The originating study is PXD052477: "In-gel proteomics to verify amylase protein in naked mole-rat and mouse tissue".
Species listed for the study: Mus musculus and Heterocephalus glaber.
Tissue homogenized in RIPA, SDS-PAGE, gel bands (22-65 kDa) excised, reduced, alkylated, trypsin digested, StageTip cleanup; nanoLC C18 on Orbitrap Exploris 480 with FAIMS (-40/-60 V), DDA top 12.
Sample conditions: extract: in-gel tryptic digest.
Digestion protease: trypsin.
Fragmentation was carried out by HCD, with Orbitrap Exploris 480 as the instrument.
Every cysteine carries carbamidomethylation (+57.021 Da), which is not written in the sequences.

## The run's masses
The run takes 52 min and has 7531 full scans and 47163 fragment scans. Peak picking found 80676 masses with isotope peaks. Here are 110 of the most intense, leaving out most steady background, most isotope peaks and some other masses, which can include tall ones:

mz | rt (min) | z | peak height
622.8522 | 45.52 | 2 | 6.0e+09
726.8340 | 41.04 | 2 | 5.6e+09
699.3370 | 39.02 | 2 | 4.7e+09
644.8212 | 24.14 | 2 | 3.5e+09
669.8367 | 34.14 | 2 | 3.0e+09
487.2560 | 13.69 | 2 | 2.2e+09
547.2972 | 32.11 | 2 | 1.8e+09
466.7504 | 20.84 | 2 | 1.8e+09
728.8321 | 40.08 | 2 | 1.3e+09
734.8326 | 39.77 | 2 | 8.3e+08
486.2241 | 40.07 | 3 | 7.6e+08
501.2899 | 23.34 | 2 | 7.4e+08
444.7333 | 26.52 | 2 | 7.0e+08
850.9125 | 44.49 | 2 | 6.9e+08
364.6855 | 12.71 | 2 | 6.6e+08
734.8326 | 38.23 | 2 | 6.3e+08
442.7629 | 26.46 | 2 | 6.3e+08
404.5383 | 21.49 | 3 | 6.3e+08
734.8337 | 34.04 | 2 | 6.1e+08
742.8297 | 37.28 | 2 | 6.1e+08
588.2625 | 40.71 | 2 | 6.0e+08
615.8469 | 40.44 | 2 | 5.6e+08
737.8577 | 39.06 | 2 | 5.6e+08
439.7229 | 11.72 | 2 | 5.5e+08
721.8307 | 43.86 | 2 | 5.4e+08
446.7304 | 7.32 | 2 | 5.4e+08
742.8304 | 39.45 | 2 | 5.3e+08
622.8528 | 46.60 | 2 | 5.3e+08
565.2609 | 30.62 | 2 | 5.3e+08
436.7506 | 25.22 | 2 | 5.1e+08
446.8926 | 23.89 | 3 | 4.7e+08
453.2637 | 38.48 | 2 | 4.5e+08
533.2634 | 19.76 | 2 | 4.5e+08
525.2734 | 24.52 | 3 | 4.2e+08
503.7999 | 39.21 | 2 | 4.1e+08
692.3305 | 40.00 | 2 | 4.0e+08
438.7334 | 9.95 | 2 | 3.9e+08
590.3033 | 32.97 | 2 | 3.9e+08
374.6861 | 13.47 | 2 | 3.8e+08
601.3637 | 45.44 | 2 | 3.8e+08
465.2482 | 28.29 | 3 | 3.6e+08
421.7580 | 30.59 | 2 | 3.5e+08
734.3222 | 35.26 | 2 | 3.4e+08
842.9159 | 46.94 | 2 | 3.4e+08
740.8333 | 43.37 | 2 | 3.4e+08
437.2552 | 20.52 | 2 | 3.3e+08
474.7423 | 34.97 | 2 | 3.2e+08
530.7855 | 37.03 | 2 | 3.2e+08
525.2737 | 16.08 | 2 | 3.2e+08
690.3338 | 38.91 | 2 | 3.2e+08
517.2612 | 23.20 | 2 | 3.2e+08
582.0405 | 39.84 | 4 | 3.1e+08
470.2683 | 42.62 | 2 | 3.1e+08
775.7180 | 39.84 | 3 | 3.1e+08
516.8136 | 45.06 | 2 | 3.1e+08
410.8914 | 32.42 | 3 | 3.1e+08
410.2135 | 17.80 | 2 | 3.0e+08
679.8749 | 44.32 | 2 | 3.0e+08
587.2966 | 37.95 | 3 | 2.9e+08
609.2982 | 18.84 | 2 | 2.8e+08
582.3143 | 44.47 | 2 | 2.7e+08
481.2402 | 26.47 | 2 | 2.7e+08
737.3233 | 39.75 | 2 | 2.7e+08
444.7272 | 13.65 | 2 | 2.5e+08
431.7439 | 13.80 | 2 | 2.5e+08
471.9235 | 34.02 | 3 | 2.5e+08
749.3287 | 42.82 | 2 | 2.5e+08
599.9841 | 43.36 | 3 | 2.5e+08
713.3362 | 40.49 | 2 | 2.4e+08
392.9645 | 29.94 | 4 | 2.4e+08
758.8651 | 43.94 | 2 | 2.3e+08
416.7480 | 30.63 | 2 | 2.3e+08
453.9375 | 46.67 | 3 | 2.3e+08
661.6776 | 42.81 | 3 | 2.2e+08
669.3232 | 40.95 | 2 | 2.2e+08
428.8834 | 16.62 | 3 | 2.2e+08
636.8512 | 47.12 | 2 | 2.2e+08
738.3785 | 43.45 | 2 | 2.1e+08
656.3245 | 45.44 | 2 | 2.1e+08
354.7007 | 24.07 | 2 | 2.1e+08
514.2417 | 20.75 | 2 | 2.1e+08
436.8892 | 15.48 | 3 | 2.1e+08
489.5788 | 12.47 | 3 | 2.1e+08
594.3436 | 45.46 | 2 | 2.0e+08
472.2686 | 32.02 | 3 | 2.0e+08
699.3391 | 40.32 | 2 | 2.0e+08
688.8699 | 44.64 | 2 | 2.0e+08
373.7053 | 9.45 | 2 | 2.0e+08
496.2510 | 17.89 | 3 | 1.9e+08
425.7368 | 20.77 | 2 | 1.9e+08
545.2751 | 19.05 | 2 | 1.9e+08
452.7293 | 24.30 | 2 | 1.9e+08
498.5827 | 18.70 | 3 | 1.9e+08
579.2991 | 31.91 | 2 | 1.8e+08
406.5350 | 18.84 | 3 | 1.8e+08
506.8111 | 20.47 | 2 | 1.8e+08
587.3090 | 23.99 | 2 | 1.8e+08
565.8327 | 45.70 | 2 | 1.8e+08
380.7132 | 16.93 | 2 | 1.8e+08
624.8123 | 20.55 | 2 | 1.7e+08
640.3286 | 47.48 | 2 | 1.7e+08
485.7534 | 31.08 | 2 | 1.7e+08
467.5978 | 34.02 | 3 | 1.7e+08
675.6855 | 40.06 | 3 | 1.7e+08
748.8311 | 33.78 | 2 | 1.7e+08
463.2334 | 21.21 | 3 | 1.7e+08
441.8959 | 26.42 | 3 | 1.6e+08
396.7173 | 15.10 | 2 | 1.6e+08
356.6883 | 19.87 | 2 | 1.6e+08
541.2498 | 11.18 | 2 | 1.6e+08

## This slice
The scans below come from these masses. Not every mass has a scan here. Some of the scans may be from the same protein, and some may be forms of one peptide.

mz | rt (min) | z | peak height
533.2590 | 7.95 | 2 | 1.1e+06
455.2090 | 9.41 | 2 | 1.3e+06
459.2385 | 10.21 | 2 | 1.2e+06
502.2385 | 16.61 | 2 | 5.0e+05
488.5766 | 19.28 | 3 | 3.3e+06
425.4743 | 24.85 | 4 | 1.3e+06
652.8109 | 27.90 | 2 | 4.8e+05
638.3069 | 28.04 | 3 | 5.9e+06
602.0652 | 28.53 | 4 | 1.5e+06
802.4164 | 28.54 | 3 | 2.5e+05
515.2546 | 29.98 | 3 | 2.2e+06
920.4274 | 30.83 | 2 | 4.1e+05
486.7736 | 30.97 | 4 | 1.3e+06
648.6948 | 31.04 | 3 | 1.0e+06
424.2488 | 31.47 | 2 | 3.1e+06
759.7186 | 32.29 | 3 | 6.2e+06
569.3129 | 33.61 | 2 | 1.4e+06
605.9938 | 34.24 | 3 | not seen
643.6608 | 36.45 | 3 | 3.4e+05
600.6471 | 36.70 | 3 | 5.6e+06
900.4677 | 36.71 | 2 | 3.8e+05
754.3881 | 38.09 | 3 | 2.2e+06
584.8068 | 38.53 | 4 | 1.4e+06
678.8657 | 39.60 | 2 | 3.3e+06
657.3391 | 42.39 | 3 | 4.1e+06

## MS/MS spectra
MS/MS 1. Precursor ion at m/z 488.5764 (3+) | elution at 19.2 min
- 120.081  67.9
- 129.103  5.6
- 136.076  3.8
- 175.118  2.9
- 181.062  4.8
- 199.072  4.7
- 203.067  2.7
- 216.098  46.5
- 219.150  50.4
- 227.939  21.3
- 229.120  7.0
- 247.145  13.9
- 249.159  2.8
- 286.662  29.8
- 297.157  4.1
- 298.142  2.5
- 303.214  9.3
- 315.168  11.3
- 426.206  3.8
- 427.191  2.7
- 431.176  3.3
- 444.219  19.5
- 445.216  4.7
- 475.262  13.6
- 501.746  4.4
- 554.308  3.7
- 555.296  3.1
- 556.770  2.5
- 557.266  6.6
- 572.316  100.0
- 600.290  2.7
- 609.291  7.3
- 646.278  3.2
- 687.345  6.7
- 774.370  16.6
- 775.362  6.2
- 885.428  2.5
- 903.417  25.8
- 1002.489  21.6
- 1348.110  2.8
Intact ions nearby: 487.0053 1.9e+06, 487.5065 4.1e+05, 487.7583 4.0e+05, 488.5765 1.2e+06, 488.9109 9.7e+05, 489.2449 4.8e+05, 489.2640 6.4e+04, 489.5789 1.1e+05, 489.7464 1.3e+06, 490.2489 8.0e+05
Proposed sequence: FVSQVESDPGDRK (prob. 99%)
From: Phosphotransferase (Gck, G5BIK4, Heterocephalus glaber)
Explained peaks:
  303.214 y2
  475.262 y4
  572.316 y5
  286.662 y5++
  687.345 y6
  774.370 y7
  903.417 y8
  1002.489 y9
  501.746 y9++
  609.291 y11++
  247.145 b2
  129.103 y1-H2O
  554.308 y5-H2O
  556.770 y10-H2O++
  557.266 y10-NH3++
  600.290 y11-H2O++
  444.219 b4-H2O
  219.150 a2
  203.067 internal SD
  216.098 internal SQ
  229.120 internal VE
  297.157 internal VSQ-H2O
  315.168 internal VSQ
  431.176 internal VESD
  120.081 Imm-F

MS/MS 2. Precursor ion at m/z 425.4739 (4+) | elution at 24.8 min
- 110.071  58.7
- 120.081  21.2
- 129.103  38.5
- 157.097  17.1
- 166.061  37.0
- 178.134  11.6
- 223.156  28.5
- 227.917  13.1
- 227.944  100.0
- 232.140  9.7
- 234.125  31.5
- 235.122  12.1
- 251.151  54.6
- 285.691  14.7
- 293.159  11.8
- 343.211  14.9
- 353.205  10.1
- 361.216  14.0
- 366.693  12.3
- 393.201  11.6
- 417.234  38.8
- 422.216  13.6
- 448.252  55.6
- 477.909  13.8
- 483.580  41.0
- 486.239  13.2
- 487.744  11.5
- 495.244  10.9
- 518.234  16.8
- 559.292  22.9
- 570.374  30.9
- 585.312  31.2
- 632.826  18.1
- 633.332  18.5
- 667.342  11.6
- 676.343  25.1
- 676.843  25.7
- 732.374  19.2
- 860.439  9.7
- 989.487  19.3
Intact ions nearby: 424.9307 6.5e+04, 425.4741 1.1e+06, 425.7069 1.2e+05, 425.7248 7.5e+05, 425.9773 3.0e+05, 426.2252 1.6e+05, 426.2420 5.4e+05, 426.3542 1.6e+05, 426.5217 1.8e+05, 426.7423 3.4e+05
Proposed sequence: LHPSFKEQFHSSVR (prob. 99%)
From: Phosphotransferase (Gck, G5BIK4, Heterocephalus glaber)
Explained peaks:
  361.216 y3
  448.252 y4
  585.312 y5
  293.159 y5++
  732.374 y6
  366.693 y6++
  860.439 y7
  989.487 y8
  495.244 y8++
  559.292 y9++
  632.826 y10++
  422.216 y10+++
  676.343 y11++
  483.580 y12+++
  251.151 b2
  343.211 y3-H2O
  486.239 y8-H2O++
  667.342 y11-H2O++
  223.156 a2
  110.071 Imm-H
  120.081 Imm-F
  633.332 y10++ iso1
  676.843 y11++ iso1

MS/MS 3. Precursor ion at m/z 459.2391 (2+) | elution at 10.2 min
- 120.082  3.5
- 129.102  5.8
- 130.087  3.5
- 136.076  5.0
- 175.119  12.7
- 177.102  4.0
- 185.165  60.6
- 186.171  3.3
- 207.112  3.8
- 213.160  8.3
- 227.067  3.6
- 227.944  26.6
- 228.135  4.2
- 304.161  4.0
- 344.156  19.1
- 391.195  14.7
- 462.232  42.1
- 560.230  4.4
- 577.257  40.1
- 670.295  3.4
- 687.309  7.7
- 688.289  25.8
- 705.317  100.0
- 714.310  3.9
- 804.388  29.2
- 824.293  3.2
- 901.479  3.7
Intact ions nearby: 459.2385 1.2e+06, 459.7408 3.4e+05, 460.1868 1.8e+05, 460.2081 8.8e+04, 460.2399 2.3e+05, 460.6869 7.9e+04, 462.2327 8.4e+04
Proposed sequence: IVQDASER (prob. 50%); or LVQDASER (prob. 50%)
From: STARD3 N-terminal-like protein (Stard3nl, Q9DCI3, Mus musculus)
Explained peaks for the first candidate:
  175.119 y1
  304.161 y2
  391.195 y3
  462.232 y4
  577.257 y5
  705.317 y6
  804.388 y7
  213.160 b2
  560.230 y5-NH3
  687.309 y6-H2O
  688.289 y6-NH3
  344.156 y6-H2O++
  185.165 a2
  228.135 internal VQ

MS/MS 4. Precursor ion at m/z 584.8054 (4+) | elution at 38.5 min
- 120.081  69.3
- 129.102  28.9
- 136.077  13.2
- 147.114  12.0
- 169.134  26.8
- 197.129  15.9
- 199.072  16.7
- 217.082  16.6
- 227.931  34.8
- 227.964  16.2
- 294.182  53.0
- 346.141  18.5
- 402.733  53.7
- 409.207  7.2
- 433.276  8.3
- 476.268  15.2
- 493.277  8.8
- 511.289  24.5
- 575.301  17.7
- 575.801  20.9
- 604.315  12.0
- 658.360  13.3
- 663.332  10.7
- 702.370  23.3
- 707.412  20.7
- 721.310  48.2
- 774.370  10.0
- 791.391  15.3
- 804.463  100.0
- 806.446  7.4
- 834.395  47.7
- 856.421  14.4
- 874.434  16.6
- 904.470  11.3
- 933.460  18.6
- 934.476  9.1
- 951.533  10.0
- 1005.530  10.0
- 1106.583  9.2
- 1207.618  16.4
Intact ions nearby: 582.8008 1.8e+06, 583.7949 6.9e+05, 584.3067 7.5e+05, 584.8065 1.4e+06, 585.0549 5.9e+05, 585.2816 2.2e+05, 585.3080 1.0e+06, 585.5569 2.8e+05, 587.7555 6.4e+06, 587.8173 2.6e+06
Proposed sequence: GCFRAEIVPVTTTIQDDKGTK (prob. 99%)
From: 3-ketoacyl-CoA thiolase, peroxisomal (ACAA1, A0A0P6J9A2, Heterocephalus glaber)
Explained peaks:
  147.114 y1
  433.276 y4
  663.332 y6
  791.391 y7
  904.470 y8
  1005.530 y9
  1106.583 y10
  1207.618 y11
  604.315 y11++
  702.370 y13++
  721.310 b6
  834.395 b7
  933.460 b8
  129.102 y1-H2O
  774.370 y7-NH3
  120.081 Imm-F

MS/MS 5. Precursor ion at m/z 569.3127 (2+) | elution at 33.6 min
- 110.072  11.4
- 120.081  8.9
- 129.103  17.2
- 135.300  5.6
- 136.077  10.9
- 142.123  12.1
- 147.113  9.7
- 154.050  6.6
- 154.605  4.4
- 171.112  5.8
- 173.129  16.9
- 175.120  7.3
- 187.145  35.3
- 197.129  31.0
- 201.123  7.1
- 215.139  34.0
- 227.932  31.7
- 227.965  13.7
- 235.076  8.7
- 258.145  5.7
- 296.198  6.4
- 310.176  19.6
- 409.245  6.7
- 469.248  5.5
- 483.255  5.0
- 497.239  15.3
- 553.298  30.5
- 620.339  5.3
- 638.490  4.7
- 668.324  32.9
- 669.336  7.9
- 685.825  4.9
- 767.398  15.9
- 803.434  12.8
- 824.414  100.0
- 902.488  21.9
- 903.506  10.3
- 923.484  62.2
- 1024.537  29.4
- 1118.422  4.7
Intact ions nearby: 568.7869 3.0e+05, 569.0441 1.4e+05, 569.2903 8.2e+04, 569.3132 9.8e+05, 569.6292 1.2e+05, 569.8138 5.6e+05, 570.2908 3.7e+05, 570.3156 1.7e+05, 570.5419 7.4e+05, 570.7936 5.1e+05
Proposed sequence: ITVGVDGSVYK (prob. 99%)
From: Phosphotransferase (Gck, G5BIK4, Heterocephalus glaber)
Explained peaks:
  147.113 y1
  310.176 y2
  409.245 y3
  553.298 y5
  668.324 y6
  767.398 y7
  824.414 y8
  923.484 y9
  1024.537 y10
  215.139 b2
  129.103 y1-H2O
  197.129 b2-H2O
  296.198 b3-H2O
  187.145 a2
  173.129 internal TV-CO
  201.123 internal TV
  258.145 internal TVG
  136.077 Imm-Y

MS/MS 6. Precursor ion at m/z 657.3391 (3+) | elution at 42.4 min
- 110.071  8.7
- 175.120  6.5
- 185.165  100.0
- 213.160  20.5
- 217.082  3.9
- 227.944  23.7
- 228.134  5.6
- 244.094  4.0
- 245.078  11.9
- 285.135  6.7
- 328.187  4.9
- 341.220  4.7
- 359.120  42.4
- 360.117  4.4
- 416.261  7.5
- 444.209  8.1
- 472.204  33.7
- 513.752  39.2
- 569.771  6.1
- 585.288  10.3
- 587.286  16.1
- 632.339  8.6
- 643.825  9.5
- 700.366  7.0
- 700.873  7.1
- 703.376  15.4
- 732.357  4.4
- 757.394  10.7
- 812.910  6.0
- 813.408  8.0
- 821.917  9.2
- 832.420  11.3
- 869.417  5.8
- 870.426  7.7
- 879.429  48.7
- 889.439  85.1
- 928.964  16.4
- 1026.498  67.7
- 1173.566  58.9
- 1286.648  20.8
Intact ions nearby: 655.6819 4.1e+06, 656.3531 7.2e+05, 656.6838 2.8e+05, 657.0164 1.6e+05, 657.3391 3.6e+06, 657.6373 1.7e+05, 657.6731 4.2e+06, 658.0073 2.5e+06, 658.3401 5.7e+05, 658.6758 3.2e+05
Proposed sequence: LVDENLLFHGEASEQLR (prob. 99%)
From: Phosphotransferase (Gck, G5BIK4, Heterocephalus glaber)
Explained peaks:
  175.120 y1
  416.261 y3
  632.339 y5
  703.376 y6
  832.420 y7
  889.439 y8
  1026.498 y9
  513.752 y9++
  1173.566 y10
  587.286 y10++
  1286.648 y11
  643.825 y11++
  700.366 y12++
  757.394 y13++
  821.917 y14++
  879.429 y15++
  928.964 y16++
  213.160 b2
  328.187 b3
  812.910 y14-H2O++
  813.408 y14-NH3++
  870.426 y15-H2O++
  185.165 a2
  217.082 internal SE
  228.134 internal NL
  244.094 internal EN
  245.078 internal DE
  285.135 internal FH
  341.220 internal NLL
  359.120 internal DEN
  472.204 internal DENL
  110.071 Imm-H
  700.873 y12++ iso1

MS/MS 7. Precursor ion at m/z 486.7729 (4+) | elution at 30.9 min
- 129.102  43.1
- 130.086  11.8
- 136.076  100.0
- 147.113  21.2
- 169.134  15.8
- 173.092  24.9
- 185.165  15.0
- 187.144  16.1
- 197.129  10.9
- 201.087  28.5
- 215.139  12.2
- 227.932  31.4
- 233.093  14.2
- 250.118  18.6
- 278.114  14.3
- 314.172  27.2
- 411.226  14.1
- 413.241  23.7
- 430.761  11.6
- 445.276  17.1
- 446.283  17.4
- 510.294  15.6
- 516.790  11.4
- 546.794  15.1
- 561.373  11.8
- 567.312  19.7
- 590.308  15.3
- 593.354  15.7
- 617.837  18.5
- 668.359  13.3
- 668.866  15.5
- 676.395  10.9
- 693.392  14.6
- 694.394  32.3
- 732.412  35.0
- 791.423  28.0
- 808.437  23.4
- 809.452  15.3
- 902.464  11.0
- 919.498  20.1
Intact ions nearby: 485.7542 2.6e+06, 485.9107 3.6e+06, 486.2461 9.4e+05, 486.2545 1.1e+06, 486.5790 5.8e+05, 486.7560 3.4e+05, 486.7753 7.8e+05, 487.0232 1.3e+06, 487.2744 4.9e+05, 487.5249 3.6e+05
Proposed sequence: AEIVPVTTTIQDDKGTKK (prob. 99%)
From: 3-ketoacyl-CoA thiolase, peroxisomal (ACAA1, A0A0P6J9A2, Heterocephalus glaber)
Explained peaks:
  147.113 y1
  561.373 y5
  676.395 y6
  791.423 y7
  516.790 y9++
  567.312 y10++
  617.837 y11++
  668.359 y12++
  201.087 b2
  314.172 b3
  413.241 b4
  510.294 b5
  129.102 y1-H2O
  130.086 y1-NH3
  902.464 y8-NH3
  173.092 a2
  668.866 y12++ iso1

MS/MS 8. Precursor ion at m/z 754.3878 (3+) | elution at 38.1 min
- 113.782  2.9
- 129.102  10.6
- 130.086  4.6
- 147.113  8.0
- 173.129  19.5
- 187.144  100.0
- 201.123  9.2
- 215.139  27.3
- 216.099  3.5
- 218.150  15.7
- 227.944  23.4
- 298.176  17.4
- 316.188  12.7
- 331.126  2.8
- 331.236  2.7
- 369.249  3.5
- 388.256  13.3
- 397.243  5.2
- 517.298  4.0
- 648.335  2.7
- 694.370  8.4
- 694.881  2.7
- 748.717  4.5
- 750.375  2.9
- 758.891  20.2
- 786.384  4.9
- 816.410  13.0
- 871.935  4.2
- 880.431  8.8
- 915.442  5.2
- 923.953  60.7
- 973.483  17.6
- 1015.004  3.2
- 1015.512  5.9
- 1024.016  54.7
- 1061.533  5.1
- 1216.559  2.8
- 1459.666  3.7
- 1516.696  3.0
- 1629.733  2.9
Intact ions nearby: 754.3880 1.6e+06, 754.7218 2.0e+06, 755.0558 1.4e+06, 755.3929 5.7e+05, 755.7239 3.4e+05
Proposed sequence: TITVSQDEGIRPNTTMEGLAK (prob. 99%)
From: 3-ketoacyl-CoA thiolase, peroxisomal (ACAA1, A0A0P6J9A2, Heterocephalus glaber)
Explained peaks:
  147.113 y1
  218.150 y2
  331.236 y3
  388.256 y4
  517.298 y5
  648.335 y6
  1061.533 y10
  694.370 y13++
  758.891 y14++
  816.410 y15++
  880.431 y16++
  923.953 y17++
  973.483 y18++
  1024.016 y19++
  215.139 b2
  316.188 b3
  129.102 y1-H2O
  130.086 y1-NH3
  201.123 y2-NH3
  750.375 y14-NH3++
  871.935 y16-NH3++
  915.442 y17-NH3++
  1015.004 y19-H2O++
  1015.512 y19-NH3++
  298.176 b3-H2O
  397.243 b4-H2O
  187.144 a2
  748.717 precursor-NH3+++
  216.099 internal SQ
  331.126 internal SQD

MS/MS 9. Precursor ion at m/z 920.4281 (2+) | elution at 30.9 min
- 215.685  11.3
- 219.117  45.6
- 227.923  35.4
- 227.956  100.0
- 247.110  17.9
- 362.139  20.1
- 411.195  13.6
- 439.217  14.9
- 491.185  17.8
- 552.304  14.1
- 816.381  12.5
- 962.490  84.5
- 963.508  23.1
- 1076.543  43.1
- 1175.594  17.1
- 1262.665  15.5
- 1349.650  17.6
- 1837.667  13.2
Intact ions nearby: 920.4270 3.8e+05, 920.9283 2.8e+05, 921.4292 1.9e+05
Proposed sequence: M[Oxidation]VDESSVNPGQQLYEK (prob. 99%)
From: Phosphotransferase (Gck, G5BIK4, Heterocephalus glaber)
Explained peaks:
  439.217 y3
  552.304 y4
  962.490 y8
  1076.543 y9
  1175.594 y10
  1349.650 y12
  247.110 b2
  362.139 b3
  491.185 b4
  219.117 a2
  411.195 internal PGQQ

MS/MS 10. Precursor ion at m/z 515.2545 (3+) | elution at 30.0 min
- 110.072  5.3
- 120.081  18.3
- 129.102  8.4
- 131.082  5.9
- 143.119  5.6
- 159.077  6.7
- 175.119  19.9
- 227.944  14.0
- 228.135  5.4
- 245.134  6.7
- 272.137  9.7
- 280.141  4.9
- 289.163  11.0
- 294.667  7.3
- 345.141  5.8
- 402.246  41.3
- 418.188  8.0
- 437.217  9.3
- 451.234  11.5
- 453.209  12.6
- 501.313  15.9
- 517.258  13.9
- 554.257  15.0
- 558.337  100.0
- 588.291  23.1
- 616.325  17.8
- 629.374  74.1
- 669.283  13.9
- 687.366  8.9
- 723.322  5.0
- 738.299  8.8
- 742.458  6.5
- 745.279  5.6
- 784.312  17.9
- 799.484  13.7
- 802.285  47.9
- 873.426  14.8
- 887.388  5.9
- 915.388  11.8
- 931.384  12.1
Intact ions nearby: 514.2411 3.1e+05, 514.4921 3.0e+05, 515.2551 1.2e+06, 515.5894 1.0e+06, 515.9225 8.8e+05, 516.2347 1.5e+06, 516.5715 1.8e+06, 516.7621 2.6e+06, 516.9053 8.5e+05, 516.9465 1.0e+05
Proposed sequence: AAHM[Oxidation]CSAGLAGVINR (prob. 99%)
From: Phosphotransferase (Gck, G5BIK4, Heterocephalus glaber)
Explained peaks:
  175.119 y1
  289.163 y2
  402.246 y3
  501.313 y4
  558.337 y5
  629.374 y6
  742.458 y7
  799.484 y8
  280.141 b3
  745.279 b7
  915.388 b9
  272.137 y2-NH3
  738.299 b8-CH4SO
  887.388 a9
  131.082 internal SA-CO
  159.077 internal SA
  228.135 internal IN
  110.072 Imm-H
Probable second peptide in the scan: TCRVVFDDTYDR, 3+, precursor 516.24. Ions: b3 418.188, y3 453.209, b4 517.258, y4 554.257, b5 616.325, y5 669.283, y6 784.312, y7 931.384

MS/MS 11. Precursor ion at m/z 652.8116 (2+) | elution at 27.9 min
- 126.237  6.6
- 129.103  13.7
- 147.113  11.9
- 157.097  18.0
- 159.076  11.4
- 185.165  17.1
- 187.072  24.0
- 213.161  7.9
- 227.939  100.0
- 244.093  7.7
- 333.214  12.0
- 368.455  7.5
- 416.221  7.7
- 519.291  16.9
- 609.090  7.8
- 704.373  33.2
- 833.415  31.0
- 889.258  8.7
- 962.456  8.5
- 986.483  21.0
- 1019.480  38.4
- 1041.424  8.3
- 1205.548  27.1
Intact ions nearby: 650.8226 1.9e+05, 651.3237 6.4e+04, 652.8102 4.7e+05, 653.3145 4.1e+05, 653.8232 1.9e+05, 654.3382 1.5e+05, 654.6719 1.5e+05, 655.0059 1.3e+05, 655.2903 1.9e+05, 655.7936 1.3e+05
Proposed sequence: VGEGEEGQWSVK (prob. 99%)
From: Phosphotransferase (Gck, G5BIK4, Heterocephalus glaber)
Explained peaks:
  147.113 y1
  333.214 y3
  519.291 y4
  704.373 y6
  833.415 y7
  962.456 y8
  1019.480 y9
  1205.548 y11
  157.097 b2
  1041.424 b10-H2O
  129.103 a2
  159.076 internal GE-CO
  187.072 internal GE
  244.093 internal GEG

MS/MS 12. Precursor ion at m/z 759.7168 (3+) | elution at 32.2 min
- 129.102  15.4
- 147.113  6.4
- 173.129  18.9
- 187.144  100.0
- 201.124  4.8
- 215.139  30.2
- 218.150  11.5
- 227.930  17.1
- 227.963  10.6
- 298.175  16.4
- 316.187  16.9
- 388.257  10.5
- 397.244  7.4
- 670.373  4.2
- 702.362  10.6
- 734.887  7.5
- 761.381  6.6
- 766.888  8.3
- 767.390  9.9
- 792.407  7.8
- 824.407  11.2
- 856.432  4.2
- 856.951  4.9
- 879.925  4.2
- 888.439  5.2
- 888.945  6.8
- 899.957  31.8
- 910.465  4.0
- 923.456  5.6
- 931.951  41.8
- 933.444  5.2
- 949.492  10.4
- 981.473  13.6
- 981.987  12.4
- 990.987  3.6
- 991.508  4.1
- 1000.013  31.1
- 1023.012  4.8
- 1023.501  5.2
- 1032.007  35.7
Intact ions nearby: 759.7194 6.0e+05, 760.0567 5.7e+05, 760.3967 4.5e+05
Relative to scan 8, the neutral mass is about 15.99 Da heavier. The peaks in common include that scan's b2, b3, y1, y2 and y4. Moved by the same mass, divided by the ion's charge: that scan's y13++ to 702.362, y14++ to 766.888, y15++ to 824.407, y16++ to 888.439, y17++ to 931.951.
Proposed sequence: TITVSQDEGIRPNTTM[Oxidation]EGLAK (prob. 99%)
From: 3-ketoacyl-CoA thiolase, peroxisomal (ACAA1, A0A0P6J9A2, Heterocephalus glaber)
Explained peaks:
  147.113 y1
  218.150 y2
  388.257 y4
  702.362 y13++
  766.888 y14++
  824.407 y15++
  888.439 y16++
  931.951 y17++
  981.473 y18++
  1032.007 y19++
  215.139 b2
  316.187 b3
  129.102 y1-H2O
  201.124 y2-NH3
  670.373 y13-CH4SO++
  734.887 y14-CH4SO++
  792.407 y15-CH4SO++
  856.432 y16-CH4SO++
  879.925 y16-NH3++
  899.957 y17-CH4SO++
  1000.013 y19-CH4SO++
  1023.012 y19-H2O++
  1023.501 y19-NH3++
  298.175 b3-H2O
  397.244 b4-H2O
  187.144 a2
  767.390 y14++ iso1
  888.945 y16++ iso1

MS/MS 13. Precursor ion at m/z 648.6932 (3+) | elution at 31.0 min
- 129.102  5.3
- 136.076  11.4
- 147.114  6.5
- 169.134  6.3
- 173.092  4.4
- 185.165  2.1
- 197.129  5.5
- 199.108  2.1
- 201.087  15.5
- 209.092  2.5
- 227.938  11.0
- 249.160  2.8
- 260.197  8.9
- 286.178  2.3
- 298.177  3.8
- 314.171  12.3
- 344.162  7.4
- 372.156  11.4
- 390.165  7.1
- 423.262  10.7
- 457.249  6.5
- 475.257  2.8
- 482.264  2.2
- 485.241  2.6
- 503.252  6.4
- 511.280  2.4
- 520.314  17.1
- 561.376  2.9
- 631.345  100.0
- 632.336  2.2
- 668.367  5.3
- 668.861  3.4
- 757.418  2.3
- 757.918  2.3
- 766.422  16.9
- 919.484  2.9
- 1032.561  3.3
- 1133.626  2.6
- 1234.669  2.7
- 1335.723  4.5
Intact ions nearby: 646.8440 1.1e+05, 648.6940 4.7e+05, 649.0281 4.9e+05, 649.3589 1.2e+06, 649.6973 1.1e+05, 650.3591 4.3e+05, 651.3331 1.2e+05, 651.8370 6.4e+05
The same neutral mass as scan 7, in a different charge state and at about the same time. Shared peaks include that scan's b2, b3, y1, y5 and y12++.
Proposed sequence: AEIVPVTTTIQDDKGTKK (prob. 99%)
From: 3-ketoacyl-CoA thiolase, peroxisomal (ACAA1, A0A0P6J9A2, Heterocephalus glaber)
Explained peaks:
  147.114 y1
  561.376 y5
  919.484 y8
  1032.561 y9
  1133.626 y10
  1234.669 y11
  1335.723 y12
  668.367 y12++
  766.422 y14++
  201.087 b2
  314.171 b3
  129.102 y1-H2O
  757.418 y14-H2O++
  757.918 y14-NH3++
  173.092 a2
  286.178 a3
  298.177 internal PVT

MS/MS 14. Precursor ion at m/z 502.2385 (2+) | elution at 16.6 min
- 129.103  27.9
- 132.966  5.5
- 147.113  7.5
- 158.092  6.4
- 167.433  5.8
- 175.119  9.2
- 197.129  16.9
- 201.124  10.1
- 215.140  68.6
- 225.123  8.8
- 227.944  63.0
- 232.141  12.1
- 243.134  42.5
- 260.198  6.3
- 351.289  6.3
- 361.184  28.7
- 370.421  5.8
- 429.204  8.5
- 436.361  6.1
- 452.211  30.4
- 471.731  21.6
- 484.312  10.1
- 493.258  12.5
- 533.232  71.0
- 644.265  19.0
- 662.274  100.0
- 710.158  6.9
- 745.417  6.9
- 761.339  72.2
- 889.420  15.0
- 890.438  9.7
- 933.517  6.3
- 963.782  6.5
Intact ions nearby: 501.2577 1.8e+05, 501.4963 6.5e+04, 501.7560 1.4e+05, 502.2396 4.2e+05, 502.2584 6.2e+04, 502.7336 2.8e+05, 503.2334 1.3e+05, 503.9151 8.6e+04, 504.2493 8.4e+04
Proposed sequence: ELVEGDEGR (prob. 99%)
From: Phosphotransferase (Gck, G5BIK4, Heterocephalus glaber)
Explained peaks:
  175.119 y1
  232.141 y2
  361.184 y3
  533.232 y5
  662.274 y6
  761.339 y7
  243.134 b2
  158.092 y1-NH3
  644.265 y6-H2O
  429.204 y8-NH3++
  225.123 b2-H2O
  215.140 a2

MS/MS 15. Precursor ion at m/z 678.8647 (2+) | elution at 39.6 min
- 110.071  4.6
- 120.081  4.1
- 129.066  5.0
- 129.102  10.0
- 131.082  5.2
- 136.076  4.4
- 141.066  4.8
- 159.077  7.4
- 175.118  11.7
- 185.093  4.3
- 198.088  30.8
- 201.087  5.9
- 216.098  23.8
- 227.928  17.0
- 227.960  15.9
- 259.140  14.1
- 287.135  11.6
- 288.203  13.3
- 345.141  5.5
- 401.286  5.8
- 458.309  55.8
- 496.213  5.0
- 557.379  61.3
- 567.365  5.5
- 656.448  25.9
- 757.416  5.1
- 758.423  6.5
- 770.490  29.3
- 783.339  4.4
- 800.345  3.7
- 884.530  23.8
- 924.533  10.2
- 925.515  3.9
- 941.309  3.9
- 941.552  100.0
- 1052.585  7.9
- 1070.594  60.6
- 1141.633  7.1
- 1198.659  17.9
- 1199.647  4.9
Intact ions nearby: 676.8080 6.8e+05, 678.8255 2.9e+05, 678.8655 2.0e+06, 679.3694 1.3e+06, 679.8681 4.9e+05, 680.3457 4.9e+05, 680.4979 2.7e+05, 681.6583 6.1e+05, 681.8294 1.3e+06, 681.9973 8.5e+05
Proposed sequence: ASGAEGNNVVGLLR (prob. 99%)
From: Phosphotransferase (Gck, G5BIK4, Heterocephalus glaber)
Explained peaks:
  175.118 y1
  288.203 y2
  401.286 y3
  458.309 y4
  557.379 y5
  656.448 y6
  770.490 y7
  884.530 y8
  941.552 y9
  1070.594 y10
  1141.633 y11
  1198.659 y12
  159.077 b2
  216.098 b3
  287.135 b4
  800.345 b9
  924.533 y9-NH3
  1052.585 y10-H2O
  141.066 b2-H2O
  198.088 b3-H2O
  131.082 a2
  259.140 a4
  129.066 internal GA
  201.087 internal AE
  345.141 internal SGAE

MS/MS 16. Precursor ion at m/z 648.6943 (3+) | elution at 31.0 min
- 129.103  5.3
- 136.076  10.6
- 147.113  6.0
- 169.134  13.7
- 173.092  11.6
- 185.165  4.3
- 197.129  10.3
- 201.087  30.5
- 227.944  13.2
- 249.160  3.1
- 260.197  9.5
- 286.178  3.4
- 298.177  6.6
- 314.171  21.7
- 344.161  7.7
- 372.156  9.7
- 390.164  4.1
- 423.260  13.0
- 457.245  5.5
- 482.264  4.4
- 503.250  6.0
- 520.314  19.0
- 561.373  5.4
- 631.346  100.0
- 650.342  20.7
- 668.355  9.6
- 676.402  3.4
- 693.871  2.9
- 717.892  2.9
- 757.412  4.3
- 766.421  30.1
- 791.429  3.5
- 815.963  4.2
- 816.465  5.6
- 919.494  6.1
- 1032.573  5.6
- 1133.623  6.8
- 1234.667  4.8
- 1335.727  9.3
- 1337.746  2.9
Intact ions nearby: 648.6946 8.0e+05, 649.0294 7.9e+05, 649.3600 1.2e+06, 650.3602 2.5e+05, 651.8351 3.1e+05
Same neutral mass as scan 7, at another charge and at about the same time. Recurring here: that scan's b2, b3, y1, y5, y6, y7 and y12++.
Proposed sequence: AEIVPVTTTIQDDKGTKK (prob. 99%)
From: 3-ketoacyl-CoA thiolase, peroxisomal (ACAA1, A0A0P6J9A2, Heterocephalus glaber)
Explained peaks:
  147.113 y1
  561.373 y5
  676.402 y6
  791.429 y7
  919.494 y8
  1032.573 y9
  1133.623 y10
  1234.667 y11
  1335.727 y12
  668.355 y12++
  717.892 y13++
  766.421 y14++
  815.963 y15++
  201.087 b2
  314.171 b3
  129.103 y1-H2O
  757.412 y14-H2O++
  173.092 a2
  286.178 a3
  298.177 internal PVT
  816.465 y15++ iso1

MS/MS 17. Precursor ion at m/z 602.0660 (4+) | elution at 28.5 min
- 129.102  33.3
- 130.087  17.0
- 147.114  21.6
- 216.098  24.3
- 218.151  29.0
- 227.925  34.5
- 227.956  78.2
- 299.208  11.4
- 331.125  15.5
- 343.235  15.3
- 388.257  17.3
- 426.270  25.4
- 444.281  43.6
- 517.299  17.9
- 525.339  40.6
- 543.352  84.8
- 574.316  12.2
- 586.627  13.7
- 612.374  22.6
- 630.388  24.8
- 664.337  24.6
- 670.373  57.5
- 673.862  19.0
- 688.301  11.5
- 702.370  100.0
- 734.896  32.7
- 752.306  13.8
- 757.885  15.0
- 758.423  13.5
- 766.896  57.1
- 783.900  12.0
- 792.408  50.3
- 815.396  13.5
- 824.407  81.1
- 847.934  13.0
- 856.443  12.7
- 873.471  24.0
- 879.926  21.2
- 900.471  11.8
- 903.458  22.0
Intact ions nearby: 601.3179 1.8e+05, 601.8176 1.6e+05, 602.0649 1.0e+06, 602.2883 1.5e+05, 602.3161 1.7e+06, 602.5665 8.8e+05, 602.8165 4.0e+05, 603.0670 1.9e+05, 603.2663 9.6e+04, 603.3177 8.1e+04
Against scan 12, this peptide measures about 128.11 Da heavier. Recurring here: that scan's y1, y2, y4, y13++, y14++ and y15++.
Proposed sequence: KTITVSQDEGIRPNTTM[Oxidation]EGLAK (prob. 99%)
From: 3-ketoacyl-CoA thiolase, peroxisomal (ACAA1, A0A0P6J9A2, Heterocephalus glaber)
Explained peaks:
  147.114 y1
  218.151 y2
  388.257 y4
  517.299 y5
  664.337 y6
  673.862 y12++
  702.370 y13++
  766.896 y14++
  824.407 y15++
  343.235 b3
  444.281 b4
  543.352 b5
  630.388 b6
  873.471 b8
  129.102 y1-H2O
  130.087 y1-NH3
  670.373 y13-CH4SO++
  734.896 y14-CH4SO++
  757.885 y14-H2O++
  792.408 y15-CH4SO++
  815.396 y15-H2O++
  879.926 y16-NH3++
  426.270 b4-H2O
  525.339 b5-H2O
  612.374 b6-H2O
  856.443 b8-NH3
  216.098 internal SQ
  331.125 internal SQD

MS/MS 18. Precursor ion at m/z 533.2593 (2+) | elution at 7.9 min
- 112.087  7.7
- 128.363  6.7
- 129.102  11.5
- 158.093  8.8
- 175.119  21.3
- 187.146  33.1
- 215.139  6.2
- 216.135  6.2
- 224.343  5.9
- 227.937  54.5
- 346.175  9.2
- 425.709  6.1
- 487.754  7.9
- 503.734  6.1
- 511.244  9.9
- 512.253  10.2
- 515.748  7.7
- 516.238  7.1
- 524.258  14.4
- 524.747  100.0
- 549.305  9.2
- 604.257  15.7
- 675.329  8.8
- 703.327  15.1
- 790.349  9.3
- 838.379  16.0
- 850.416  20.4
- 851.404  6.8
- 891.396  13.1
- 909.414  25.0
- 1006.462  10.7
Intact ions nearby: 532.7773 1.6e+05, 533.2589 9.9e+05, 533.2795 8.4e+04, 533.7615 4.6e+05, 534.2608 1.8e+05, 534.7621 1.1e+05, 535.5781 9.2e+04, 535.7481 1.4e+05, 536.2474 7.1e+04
Proposed sequence: RACESVSTR (prob. 99%)
From: Phosphotransferase (Gck, G5BIK4, Heterocephalus glaber)
Explained peaks:
  175.119 y1
  549.305 y5
  838.379 y7
  909.414 y8
  604.257 b5
  703.327 b6
  790.349 b7
  891.396 b8
  158.093 y1-NH3
  346.175 y3-NH3
  675.329 a6
  524.258 precursor-H2O++
  524.747 precursor-NH3++
  112.087 Imm-R-NH3

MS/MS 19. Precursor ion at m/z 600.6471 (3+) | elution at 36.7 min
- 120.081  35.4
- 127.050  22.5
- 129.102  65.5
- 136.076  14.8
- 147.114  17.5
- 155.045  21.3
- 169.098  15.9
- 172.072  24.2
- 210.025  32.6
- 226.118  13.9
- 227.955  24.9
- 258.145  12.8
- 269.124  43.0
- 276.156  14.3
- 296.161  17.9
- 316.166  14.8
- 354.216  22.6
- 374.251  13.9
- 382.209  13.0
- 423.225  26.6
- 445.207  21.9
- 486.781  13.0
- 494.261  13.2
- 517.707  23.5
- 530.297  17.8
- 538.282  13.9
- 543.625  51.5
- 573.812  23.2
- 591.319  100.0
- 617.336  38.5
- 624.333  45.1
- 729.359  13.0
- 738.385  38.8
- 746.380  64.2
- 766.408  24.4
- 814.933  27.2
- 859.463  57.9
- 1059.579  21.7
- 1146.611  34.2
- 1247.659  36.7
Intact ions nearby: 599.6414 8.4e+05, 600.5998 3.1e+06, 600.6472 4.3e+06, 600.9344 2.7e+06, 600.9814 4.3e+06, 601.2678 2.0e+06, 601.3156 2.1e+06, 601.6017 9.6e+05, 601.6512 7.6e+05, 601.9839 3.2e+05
Proposed sequence: GNPGNITSSLLENEKAR (prob. 99%)
From: 3-ketoacyl-CoA thiolase, peroxisomal (ACAA1, A0A0P6J9A2, Heterocephalus glaber)
Explained peaks:
  374.251 y3
  617.336 y5
  746.380 y6
  859.463 y7
  486.781 y8++
  1059.579 y9
  530.297 y9++
  1146.611 y10
  573.812 y10++
  1247.659 y11
  624.333 y11++
  766.408 y14++
  814.933 y15++
  543.625 y15+++
  172.072 b2
  269.124 b3
  729.359 y6-NH3
  155.045 b2-NH3
  258.145 internal EK
  382.209 internal PGNI

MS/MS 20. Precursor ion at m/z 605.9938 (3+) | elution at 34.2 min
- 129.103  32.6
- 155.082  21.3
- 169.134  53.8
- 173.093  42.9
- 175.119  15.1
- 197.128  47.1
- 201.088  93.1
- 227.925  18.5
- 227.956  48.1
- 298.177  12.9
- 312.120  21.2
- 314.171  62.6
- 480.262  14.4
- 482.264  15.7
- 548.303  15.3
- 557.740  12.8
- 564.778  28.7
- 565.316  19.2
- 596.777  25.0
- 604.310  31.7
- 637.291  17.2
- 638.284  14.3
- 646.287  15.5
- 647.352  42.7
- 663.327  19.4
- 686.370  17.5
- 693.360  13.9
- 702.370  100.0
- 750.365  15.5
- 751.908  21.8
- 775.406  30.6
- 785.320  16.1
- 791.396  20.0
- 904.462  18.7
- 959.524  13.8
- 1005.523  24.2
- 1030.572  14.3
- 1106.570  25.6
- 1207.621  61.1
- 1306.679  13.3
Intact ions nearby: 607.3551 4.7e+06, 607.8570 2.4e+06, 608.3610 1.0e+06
Relative to scan 13, this peptide measures about 128.10 Da lighter. Recurring here: that scan's b2 and b3. Moved by the same mass: that scan's y8 to 791.396 (y7 here), y9 to 904.462 (y8 here), y10 to 1005.523 (y9 here), y11 to 1106.570 (y10 here), y12 to 1207.621 (y11 here).
Proposed sequence: AEIVPVTTTIQDDKGTK (prob. 99%)
From: 3-ketoacyl-CoA thiolase, peroxisomal (ACAA1, A0A0P6J9A2, Heterocephalus glaber)
Explained peaks:
  548.303 y5
  663.327 y6
  791.396 y7
  904.462 y8
  1005.523 y9
  1106.570 y10
  1207.621 y11
  604.310 y11++
  1306.679 y12
  702.370 y13++
  751.908 y14++
  201.088 b2
  314.171 b3
  129.103 y1-H2O
  693.360 y13-H2O++
  173.093 a2
  169.134 internal VP-CO
  197.128 internal VP
  298.177 internal PVT

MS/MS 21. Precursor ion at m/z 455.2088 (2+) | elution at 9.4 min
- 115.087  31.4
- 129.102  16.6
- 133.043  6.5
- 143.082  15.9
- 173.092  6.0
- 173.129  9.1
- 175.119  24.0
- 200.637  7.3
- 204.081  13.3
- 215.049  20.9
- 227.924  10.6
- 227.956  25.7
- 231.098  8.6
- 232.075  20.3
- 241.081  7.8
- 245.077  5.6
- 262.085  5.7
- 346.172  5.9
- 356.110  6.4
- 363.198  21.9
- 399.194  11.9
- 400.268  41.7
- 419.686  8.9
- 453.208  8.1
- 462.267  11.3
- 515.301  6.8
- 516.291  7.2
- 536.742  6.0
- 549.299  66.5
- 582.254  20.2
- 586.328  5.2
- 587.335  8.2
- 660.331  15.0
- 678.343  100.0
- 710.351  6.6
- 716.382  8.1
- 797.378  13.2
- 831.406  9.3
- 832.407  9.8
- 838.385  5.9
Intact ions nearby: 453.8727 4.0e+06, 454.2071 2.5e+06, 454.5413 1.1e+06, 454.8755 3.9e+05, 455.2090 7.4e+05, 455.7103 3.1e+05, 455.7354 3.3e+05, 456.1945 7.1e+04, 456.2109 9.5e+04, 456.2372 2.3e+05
Proposed sequence: ACESVSTR (prob. 99%)
From: Phosphotransferase (Gck, G5BIK4, Heterocephalus glaber)
Explained peaks:
  175.119 y1
  363.198 y3
  462.267 y4
  549.299 y5
  678.343 y6
  419.686 y7++
  232.075 b2
  346.172 y3-NH3
  660.331 y6-H2O
  204.081 a2
  133.043 Imm-C(cam)

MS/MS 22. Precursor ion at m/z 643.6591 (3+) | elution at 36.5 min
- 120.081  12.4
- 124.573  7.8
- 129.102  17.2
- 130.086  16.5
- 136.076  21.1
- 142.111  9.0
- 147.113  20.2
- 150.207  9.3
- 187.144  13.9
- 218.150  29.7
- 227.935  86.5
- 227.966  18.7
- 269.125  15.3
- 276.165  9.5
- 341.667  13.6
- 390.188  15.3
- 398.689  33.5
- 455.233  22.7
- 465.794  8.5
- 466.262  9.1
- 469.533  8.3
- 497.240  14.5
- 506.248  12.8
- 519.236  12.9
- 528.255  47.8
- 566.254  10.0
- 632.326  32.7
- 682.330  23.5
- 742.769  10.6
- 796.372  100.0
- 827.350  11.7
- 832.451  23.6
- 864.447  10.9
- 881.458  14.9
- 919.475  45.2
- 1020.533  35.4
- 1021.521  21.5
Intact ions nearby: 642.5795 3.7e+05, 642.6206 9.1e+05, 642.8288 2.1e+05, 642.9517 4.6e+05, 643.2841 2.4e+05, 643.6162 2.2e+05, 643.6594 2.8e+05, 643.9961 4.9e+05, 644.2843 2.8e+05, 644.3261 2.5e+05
Proposed sequence: AERGNPGNITSSLLENEK (prob. 99%)
From: 3-ketoacyl-CoA thiolase, peroxisomal (ACAA1, A0A0P6J9A2, Heterocephalus glaber)
Explained peaks:
  147.113 y1
  519.236 y4
  632.326 y5
  832.451 y7
  919.475 y8
  1020.533 y9
  528.255 b5
  682.330 b7
  341.667 b7++
  796.372 b8
  398.689 b8++
  455.233 b9++
  129.102 y1-H2O
  130.086 y1-NH3
  497.240 b10-NH3++
  269.125 internal GNP

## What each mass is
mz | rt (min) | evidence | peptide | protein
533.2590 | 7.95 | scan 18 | RACESVSTR | Gck
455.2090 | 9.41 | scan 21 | ACESVSTR | Gck
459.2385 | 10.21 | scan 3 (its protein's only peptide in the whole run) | IVQDASER (I or L uncertain) | Stard3nl (rests on one peptide)
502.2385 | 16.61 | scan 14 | ELVEGDEGR | Gck
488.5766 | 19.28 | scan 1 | FVSQVESDPGDRK | Gck
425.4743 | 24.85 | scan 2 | LHPSFKEQFHSSVR | Gck
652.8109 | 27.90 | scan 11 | VGEGEEGQWSVK | Gck
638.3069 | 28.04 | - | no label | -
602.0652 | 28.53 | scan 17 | KTITVSQDEGIRPNTTM[Oxidation]EGLAK | ACAA1
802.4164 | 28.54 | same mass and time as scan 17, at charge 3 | KTITVSQDEGIRPNTTM[Oxidation]EGLAK | ACAA1
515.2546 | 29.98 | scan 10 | AAHM[Oxidation]CSAGLAGVINR | Gck
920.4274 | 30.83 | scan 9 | M[Oxidation]VDESSVNPGQQLYEK | Gck
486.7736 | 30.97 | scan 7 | AEIVPVTTTIQDDKGTKK | ACAA1
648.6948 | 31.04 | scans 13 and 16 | AEIVPVTTTIQDDKGTKK | ACAA1
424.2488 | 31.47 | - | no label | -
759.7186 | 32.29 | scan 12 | TITVSQDEGIRPNTTM[Oxidation]EGLAK | ACAA1
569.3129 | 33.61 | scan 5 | ITVGVDGSVYK | Gck
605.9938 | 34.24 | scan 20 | AEIVPVTTTIQDDKGTK | ACAA1
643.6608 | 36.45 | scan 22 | AERGNPGNITSSLLENEK | ACAA1
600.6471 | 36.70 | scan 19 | GNPGNITSSLLENEKAR | ACAA1
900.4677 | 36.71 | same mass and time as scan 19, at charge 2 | GNPGNITSSLLENEKAR | ACAA1
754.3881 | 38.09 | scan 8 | TITVSQDEGIRPNTTMEGLAK | ACAA1
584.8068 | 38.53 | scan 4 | GCFRAEIVPVTTTIQDDKGTK | ACAA1
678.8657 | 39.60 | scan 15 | ASGAEGNNVVGLLR | Gck
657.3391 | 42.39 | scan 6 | LVDENLLFHGEASEQLR | Gck

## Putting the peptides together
- Scans 1, 2, 5, 6, 9, 10, 11, 14, 15, 18 and 21: 11 peptides of Phosphotransferase (Gck, G5BIK4, Heterocephalus glaber). These scans cover residues 90-101, 172-185, 241-249, 275-290, 308-324, 333-345, 368-391 and 403-427 of its 463 residues.
- Scans 4, 7, 8, 12, 13, 16, 17, 19, 20 and 22: 7 peptides of 3-ketoacyl-CoA thiolase, peroxisomal (ACAA1, A0A0P6J9A2, Heterocephalus glaber). These scans cover residues 156-175 and 217-259 of its 424 residues.